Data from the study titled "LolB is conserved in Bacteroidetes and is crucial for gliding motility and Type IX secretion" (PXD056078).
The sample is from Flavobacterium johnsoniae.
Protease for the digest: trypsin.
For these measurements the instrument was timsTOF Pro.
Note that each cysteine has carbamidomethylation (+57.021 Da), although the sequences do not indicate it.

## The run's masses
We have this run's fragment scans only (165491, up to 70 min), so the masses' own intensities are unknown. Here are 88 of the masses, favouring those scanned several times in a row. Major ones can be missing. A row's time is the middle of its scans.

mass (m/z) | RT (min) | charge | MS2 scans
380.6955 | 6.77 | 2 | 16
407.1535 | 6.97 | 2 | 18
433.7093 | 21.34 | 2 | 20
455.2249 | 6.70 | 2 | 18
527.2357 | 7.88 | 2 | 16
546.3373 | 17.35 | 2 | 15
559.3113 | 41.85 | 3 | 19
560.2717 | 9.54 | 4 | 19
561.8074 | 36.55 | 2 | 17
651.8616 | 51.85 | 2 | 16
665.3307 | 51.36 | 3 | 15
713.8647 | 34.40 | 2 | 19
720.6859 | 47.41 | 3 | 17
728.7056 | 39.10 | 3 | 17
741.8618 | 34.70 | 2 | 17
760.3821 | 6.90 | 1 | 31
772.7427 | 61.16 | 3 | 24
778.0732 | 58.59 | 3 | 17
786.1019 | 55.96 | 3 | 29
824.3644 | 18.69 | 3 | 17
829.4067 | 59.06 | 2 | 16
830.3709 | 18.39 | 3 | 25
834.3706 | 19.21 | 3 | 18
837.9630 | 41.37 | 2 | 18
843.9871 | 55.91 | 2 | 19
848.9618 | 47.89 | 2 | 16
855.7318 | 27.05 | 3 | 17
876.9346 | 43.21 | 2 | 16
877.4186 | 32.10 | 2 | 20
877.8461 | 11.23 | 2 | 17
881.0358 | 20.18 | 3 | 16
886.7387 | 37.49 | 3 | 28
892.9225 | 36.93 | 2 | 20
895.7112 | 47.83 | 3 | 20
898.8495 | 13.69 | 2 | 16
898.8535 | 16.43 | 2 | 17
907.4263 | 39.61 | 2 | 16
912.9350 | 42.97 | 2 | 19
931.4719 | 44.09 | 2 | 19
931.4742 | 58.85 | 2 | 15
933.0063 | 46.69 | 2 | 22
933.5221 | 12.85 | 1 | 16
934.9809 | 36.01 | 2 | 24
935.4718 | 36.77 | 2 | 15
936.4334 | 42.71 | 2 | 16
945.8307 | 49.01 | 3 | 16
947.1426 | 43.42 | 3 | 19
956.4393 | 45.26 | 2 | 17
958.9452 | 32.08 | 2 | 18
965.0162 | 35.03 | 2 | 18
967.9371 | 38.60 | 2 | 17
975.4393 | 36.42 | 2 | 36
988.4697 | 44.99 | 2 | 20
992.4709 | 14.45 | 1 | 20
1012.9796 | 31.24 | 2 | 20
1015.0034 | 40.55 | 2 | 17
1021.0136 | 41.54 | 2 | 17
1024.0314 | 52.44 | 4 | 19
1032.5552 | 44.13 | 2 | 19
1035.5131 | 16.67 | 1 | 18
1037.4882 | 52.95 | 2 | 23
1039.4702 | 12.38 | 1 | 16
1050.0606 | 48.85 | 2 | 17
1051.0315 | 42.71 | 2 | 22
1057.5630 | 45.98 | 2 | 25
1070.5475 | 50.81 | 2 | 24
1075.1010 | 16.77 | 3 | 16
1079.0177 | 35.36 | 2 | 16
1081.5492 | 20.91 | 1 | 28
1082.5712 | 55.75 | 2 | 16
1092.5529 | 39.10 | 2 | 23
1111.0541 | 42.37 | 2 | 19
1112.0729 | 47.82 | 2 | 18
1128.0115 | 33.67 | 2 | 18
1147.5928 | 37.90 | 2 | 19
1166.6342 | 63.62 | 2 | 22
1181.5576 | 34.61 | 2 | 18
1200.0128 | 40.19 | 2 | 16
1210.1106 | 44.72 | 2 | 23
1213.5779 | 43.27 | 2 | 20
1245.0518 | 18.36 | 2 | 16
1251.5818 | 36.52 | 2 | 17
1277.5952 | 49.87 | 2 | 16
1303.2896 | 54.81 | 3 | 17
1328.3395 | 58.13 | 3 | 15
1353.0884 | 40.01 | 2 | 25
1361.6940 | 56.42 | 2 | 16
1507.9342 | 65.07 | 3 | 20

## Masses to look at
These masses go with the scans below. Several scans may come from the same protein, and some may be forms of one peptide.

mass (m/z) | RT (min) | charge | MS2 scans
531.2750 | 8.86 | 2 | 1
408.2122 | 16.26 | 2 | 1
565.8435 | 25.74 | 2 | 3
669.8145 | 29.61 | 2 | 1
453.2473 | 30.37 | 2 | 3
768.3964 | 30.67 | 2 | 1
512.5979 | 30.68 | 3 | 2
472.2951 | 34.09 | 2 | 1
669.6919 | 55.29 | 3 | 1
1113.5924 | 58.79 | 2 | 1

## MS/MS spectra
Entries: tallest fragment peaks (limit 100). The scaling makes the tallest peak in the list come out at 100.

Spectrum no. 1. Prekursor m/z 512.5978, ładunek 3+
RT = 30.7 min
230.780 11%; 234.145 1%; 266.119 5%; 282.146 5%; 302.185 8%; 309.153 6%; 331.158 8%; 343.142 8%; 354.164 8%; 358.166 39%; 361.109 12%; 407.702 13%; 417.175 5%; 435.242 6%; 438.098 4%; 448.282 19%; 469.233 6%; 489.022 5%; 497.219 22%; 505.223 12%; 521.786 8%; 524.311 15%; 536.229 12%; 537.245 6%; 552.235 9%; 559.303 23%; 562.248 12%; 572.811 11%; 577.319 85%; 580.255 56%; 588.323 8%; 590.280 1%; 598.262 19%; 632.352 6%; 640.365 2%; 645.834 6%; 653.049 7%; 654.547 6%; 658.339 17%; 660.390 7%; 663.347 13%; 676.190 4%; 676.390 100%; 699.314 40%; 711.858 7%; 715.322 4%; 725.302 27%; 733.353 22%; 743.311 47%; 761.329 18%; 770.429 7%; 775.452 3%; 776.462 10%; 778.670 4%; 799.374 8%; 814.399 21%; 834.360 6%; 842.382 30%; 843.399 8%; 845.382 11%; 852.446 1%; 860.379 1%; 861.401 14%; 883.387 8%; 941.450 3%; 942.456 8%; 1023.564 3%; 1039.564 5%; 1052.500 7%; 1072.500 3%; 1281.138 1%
Possible peptides:
1. EVMHTYVVETLSK - 0.99
Source protein: L-threonine aldolase (SAMN05444388_105299, A0A1M7BE39)
Interpreted peaks: 676.390: y6 | 577.319: y5 | 580.255: b5-H2O | 743.311: b6-H2O | 842.382: b7-H2O | 559.303: y5-H2O | 497.219: b4 | 448.282: y4 | 598.262: b5 | 761.329: b6 | 645.834: y11-NH3^2+ | 1039.564: y9 | 941.450: b8-H2O | 775.452: y7 | 234.145: y2

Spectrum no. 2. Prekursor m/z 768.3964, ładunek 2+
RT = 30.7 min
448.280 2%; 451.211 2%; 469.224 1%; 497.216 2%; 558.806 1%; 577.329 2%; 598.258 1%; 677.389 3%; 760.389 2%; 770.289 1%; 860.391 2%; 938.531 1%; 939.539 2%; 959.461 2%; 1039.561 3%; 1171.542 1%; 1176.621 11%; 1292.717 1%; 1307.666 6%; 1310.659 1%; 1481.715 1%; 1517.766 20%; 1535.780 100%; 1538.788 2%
Same neutral mass as scan 1, at another charge and at about the same time. Recurring here: scan 1's b4, b5, y4, y5 and y9.
Possible peptides:
1. EVMHTYVVETLSK - 0.99
Source protein: L-threonine aldolase (SAMN05444388_105299, A0A1M7BE39)
Interpreted peaks: 1535.780: p | 1176.621: y10 | 1307.666: y11 | 1039.561: y9 | 497.216: b4 | 577.329: y5 | 860.391: b7 | 959.461: b8 | 448.280: y4 | 598.258: b5 | 1171.542: b10-H2O | 938.531: y8 | 469.224: a4

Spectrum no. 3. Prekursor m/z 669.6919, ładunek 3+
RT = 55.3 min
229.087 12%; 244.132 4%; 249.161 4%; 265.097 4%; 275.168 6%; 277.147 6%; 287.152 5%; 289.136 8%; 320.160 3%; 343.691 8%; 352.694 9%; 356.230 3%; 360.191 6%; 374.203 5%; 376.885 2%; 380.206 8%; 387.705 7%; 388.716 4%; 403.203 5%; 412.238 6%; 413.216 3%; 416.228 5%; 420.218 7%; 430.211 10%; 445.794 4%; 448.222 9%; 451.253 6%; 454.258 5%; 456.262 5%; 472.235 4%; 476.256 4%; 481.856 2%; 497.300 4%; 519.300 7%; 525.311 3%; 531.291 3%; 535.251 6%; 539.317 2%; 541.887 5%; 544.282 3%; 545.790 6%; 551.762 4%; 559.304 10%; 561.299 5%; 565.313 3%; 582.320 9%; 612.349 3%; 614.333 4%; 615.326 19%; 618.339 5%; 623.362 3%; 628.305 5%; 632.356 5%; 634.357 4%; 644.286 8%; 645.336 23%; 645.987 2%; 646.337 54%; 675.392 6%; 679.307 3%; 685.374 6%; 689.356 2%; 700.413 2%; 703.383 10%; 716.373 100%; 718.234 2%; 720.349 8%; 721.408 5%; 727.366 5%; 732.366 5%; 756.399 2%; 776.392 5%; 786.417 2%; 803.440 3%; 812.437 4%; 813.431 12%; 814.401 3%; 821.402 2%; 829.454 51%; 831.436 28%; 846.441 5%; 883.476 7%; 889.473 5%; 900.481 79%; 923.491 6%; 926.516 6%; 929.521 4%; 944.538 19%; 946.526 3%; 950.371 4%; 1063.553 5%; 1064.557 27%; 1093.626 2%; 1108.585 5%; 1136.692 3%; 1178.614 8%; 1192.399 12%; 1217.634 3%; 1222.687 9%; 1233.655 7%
Possible peptides:
1. QVGYLAAAGLYALANNIER - 0.99
Source protein: L-threonine aldolase (SAMN05444388_105299, A0A1M7BE39)
Interpreted peaks: 716.373: y6 | 900.481: y8 | 829.454: y7 | 831.436: b9 | 645.336: y5 | 944.538: b10 | 615.326: b6-NH3 | 813.431: b9-H2O | 430.211: b4-H2O | 703.383: b7 | 448.222: b4 | 1178.614: b12 | 883.476: y8-NH3 | 1233.655: y11 | 685.374: b7-H2O | 926.516: b10-H2O | 628.305: y5-NH3 | 561.299: b5 | 1063.553: y9 | 614.333: b6-H2O | 812.437: y7-NH3 | 413.216: int. LANN | 544.282: b5-NH3 | 531.291: y4 | 803.440: a9 | 814.401: b9-NH3 | 320.160: int. VGY | 756.399: b8-H2O

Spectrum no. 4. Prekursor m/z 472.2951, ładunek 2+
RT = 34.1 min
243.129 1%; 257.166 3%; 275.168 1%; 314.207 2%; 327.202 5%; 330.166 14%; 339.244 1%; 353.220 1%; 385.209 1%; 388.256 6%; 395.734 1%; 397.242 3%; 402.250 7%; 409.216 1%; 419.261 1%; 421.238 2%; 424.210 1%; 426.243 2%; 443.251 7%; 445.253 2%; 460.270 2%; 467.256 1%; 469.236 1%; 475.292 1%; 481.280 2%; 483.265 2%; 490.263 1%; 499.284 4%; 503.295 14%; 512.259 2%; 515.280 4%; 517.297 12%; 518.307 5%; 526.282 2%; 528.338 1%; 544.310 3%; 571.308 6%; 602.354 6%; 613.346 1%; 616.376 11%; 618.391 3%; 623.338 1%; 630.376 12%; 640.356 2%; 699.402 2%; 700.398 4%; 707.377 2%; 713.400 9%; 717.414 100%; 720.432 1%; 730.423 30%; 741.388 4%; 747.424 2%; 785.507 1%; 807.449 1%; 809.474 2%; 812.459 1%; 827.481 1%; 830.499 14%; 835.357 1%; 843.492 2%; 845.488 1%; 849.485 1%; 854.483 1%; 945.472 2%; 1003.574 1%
Possible peptides:
1. LISIELQK - 0.99
Source protein: ABC-2 family transporter protein (SAMN05444388_102509, A0A1M5JGA5)
Interpreted peaks: 717.414: y6 | 330.166: int. SIE | 830.499: y7 | 517.297: y4 | 630.376: y5 | 443.251: int. ISIE | 388.256: y3 | 700.398: y6-NH3 | 499.284: y4-H2O | 699.402: y6-H2O | 314.207: b3 | 613.346: y5-NH3 | 275.168: y2

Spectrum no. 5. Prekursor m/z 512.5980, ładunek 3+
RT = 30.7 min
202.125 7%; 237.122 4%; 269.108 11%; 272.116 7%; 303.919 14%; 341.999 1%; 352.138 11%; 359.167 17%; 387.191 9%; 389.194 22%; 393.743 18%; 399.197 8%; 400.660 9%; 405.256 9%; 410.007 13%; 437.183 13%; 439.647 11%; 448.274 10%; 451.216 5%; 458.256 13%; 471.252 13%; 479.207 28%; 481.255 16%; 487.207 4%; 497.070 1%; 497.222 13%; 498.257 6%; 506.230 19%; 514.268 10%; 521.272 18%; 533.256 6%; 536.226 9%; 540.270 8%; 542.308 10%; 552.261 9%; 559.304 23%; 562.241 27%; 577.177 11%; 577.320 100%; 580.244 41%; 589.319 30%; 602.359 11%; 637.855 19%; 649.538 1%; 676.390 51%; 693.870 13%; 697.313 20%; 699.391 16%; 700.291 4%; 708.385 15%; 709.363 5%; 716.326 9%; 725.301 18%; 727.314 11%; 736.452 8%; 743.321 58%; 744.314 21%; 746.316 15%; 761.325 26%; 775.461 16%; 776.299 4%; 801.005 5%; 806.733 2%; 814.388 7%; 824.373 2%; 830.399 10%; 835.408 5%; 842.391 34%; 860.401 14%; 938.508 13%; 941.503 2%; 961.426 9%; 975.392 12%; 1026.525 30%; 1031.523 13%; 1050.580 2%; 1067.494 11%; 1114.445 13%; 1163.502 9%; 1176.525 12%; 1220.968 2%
Same precursor as scan 1 and at about the same time. Recurring here: scan 1's b4, b6, y4, y5, y6 and y7.
Possible peptides:
1. EVMHTYVVETLSK - 0.99
Source protein: L-threonine aldolase (SAMN05444388_105299, A0A1M7BE39)
Interpreted peaks: 577.320: y5 | 743.321: b6-H2O | 676.390: y6 | 580.244: b5-H2O | 842.391: b7-H2O | 479.207: b4-H2O | 761.325: b6 | 559.304: y5-H2O | 775.461: y7 | 860.401: b7 | 938.508: y8 | 497.222: b4 | 448.274: y4

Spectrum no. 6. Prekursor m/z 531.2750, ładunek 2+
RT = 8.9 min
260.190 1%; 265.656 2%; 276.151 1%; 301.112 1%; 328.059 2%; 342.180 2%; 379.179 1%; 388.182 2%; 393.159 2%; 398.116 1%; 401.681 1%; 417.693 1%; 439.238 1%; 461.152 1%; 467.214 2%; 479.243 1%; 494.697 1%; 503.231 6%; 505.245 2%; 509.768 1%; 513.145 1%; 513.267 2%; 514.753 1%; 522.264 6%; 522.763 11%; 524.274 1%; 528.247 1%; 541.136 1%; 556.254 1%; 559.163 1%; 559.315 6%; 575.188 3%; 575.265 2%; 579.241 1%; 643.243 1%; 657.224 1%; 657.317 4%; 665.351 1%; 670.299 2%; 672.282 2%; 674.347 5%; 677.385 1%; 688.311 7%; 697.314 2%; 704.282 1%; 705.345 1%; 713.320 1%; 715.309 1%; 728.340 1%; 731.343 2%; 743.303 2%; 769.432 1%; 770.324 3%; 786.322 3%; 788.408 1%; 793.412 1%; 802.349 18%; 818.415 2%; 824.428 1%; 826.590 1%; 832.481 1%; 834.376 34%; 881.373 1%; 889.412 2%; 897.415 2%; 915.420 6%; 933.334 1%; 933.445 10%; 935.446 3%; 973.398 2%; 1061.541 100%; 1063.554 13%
Possible peptides:
1. KVCDANNLK - 0.99
Source protein: L-threonine aldolase (SAMN05444388_105299, A0A1M7BE39)
Interpreted peaks: 1061.541: p | 834.376: y7 | 802.349: b7 | 522.763: p-NH3^2+ | 933.445: y8 | 688.311: b6 | 915.420: b8 | 522.264: p-H2O^2+ | 503.231: b4 | 559.315: y5 | 674.347: y6 | 657.317: y6-NH3 | 897.415: b8-H2O | 342.180: int. NNL | 670.299: b6-H2O | 393.159: b7-NH3^2+ | 401.681: b7^2+ | 556.254: b5-H2O | 417.693: y7^2+ | 301.112: int. DAN

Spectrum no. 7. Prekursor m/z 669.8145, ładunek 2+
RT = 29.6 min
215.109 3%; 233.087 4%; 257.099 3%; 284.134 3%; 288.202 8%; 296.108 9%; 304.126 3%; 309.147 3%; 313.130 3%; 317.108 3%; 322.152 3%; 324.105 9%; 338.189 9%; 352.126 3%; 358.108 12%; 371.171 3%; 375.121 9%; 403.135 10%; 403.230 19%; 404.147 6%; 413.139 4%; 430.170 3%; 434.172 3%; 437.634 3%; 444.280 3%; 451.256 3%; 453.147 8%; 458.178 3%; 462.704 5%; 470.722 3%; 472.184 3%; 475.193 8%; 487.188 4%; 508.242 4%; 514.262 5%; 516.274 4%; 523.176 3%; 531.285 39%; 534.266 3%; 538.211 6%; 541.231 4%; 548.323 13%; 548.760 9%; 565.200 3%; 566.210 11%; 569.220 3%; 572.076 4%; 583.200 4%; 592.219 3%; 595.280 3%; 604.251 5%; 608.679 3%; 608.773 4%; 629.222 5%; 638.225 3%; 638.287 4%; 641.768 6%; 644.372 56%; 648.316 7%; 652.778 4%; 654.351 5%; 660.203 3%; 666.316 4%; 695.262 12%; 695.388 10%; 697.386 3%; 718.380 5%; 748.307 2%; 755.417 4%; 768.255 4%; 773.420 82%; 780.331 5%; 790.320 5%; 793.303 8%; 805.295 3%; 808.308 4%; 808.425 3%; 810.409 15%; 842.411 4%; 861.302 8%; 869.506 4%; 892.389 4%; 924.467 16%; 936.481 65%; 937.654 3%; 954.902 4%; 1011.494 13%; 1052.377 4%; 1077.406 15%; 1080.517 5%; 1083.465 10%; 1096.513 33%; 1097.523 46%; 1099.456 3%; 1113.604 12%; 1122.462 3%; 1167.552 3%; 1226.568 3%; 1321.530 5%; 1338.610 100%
Possible peptides:
1. GGGACYELQDLR - 0.99
Source protein: L-threonine aldolase (SAMN05444388_105299, A0A1M7BE39)
Interpreted peaks: 1338.610: p | 773.420: y6 | 936.481: y7 | 644.372: y5 | 531.285: y4 | 1096.513: y8 | 403.230: y3 | 566.210: b6 | 403.135: b5 | 548.760: y8^2+ | 288.202: y2 | 453.147: int. CYE | 538.211: a6 | 514.262: y4-NH3 | 790.320: b8-H2O | 755.417: y6-H2O | 1167.552: y9

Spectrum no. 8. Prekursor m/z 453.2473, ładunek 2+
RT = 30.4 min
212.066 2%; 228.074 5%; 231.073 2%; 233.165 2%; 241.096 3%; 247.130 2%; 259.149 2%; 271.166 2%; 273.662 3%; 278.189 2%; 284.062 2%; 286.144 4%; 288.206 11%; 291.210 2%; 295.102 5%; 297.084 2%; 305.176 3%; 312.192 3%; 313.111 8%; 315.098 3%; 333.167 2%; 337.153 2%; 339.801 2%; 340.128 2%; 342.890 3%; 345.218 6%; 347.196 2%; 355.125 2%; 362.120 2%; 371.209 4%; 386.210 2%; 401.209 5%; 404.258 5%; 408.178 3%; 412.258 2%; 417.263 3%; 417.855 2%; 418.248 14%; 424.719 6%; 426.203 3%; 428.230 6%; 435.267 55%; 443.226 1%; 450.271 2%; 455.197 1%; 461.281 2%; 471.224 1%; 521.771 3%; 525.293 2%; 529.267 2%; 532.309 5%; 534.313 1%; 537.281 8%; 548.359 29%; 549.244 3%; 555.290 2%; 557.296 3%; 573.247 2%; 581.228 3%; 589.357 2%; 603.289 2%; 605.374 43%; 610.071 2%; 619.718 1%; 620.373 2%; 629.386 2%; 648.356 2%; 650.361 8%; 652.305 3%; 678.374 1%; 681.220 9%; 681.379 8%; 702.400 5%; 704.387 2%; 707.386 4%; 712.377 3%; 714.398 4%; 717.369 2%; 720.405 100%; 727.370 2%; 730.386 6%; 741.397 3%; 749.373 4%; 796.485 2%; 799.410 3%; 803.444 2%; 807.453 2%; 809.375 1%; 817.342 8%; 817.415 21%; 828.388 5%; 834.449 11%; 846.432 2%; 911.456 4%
Possible peptides: none found

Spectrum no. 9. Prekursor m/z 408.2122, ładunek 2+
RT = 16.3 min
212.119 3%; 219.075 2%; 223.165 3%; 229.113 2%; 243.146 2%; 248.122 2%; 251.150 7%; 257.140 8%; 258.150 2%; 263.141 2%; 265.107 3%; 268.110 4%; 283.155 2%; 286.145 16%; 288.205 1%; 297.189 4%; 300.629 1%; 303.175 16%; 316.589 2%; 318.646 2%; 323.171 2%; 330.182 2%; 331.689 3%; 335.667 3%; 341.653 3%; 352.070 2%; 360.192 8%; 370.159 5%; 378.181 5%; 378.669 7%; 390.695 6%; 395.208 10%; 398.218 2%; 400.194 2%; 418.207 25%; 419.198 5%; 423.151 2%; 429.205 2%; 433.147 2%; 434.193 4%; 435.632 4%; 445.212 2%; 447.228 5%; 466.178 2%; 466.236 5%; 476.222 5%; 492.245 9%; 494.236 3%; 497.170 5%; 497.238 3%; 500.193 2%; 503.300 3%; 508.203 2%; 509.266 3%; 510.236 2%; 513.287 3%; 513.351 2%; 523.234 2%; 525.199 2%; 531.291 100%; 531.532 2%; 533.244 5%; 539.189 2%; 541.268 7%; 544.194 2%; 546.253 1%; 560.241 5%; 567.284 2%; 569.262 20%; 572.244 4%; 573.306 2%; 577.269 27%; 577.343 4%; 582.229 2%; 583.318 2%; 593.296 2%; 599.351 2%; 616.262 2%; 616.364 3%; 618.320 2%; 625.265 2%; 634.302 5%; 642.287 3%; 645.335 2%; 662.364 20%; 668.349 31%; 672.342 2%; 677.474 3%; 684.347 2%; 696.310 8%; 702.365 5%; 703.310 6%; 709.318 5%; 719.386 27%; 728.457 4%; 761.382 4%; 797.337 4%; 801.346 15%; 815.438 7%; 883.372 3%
Possible peptides:
1. FHLDGAR - 0.98
Source protein: L-threonine aldolase (SAMN05444388_105299, A0A1M7BE39)
Interpreted peaks: 531.291: y5 | 668.349: y6 | 418.207: y4 | 303.175: y3 | 257.140: a2 | 513.287: y5-H2O | 398.218: b3 | 400.194: y4-H2O | 248.122: b4-H2O^2+

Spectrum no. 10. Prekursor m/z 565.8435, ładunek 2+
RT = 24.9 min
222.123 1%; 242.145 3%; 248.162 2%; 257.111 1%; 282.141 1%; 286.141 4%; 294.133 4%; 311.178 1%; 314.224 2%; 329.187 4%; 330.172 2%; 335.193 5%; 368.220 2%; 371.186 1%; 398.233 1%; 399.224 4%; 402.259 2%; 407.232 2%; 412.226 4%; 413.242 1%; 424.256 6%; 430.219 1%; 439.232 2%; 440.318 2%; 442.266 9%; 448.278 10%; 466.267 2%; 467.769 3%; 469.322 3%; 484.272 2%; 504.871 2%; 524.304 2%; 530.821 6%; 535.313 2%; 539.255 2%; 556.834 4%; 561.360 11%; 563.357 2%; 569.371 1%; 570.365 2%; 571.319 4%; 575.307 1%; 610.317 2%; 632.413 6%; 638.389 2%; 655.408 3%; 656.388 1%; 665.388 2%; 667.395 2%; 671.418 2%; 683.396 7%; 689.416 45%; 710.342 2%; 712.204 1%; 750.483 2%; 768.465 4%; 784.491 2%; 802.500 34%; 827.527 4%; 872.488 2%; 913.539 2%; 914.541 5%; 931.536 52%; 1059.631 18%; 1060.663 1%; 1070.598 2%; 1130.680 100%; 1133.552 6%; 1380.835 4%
Possible peptides:
1. AKEIGAILSTK - 0.99
Source protein: L-threonine aldolase (SAMN05444388_105299, A0A1M7BE39)
Interpreted peaks: 1130.680: p | 931.536: y9 | 689.416: y7 | 802.500: y8 | 1059.631: y10 | 561.360: y5 | 448.278: y4 | 442.266: b4 | 683.396: b7 | 424.256: b4-H2O | 335.193: y3 | 329.187: b3 | 556.834: p-H2O^2+ | 671.418: y7-H2O | 248.162: y2 | 484.272: b10-NH3^2+ | 913.539: y9-H2O | 665.388: b7-H2O | 784.491: y8-H2O

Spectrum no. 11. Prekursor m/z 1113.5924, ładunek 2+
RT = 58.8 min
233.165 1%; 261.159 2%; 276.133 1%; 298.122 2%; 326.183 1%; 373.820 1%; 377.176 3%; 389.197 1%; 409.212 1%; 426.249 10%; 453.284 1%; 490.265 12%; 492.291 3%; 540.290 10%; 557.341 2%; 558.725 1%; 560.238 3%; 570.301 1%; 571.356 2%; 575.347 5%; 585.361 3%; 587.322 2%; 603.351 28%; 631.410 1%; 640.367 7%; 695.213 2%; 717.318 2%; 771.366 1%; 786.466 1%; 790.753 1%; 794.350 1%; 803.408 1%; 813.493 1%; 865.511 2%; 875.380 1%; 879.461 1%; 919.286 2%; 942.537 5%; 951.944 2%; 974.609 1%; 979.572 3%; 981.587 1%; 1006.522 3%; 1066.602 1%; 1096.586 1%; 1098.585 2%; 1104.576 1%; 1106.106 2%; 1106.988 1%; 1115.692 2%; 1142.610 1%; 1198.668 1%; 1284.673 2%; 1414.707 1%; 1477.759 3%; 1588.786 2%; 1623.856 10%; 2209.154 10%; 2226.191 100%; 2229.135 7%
Possible peptides:
1. ITQFLPLESMSNLIVNPGPR - 0.90
Source protein: ABC-2 family transporter protein (SAMN05444388_102509, A0A1M5JGA5)
Interpreted peaks: 2226.191: p | 603.351: b5 | 490.265: b4 | 426.249: y4 | 540.290: y5 | 1623.856: y15 | 942.537: b8 | 979.572: y9 | 1006.522: y18^2+ | 865.511: y8 | 1284.673: y12 | 409.212: y4-NH3 | 813.493: b7 | 1066.602: y10 | 1142.610: b10-H2O

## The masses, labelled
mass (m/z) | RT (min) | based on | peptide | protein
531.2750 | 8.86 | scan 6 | KVCDANNLK | L-threonine aldolase (A0A1M7BE39)
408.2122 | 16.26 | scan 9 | FHLDGAR | L-threonine aldolase (A0A1M7BE39)
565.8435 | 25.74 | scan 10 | AKEIGAILSTK | L-threonine aldolase (A0A1M7BE39)
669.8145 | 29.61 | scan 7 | GGGACYELQDLR | L-threonine aldolase (A0A1M7BE39)
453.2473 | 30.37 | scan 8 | no label | -
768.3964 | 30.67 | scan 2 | EVMHTYVVETLSK | L-threonine aldolase (A0A1M7BE39)
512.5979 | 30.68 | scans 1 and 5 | EVMHTYVVETLSK | L-threonine aldolase (A0A1M7BE39)
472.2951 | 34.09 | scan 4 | LISIELQK | ABC-2 family transporter protein (A0A1M5JGA5)
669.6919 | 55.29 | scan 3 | QVGYLAAAGLYALANNIER | L-threonine aldolase (A0A1M7BE39)
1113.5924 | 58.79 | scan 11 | ITQFLPLESMSNLIVNPGPR | ABC-2 family transporter protein (A0A1M5JGA5)

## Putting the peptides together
- Scans 1, 2, 3, 5, 6, 7, 9 and 10: 6 peptides of L-threonine aldolase (SAMN05444388_105299, A0A1M7BE39). These scans cover residues 143-154, 158-173, 234-252, 260-270 and 326-338 of its 339 residues.
- Scans 4 and 11: 2 peptides of ABC-2 family transporter protein (SAMN05444388_102509, A0A1M5JGA5). These scans cover residues 4-11 and 210-229 of its 278 residues.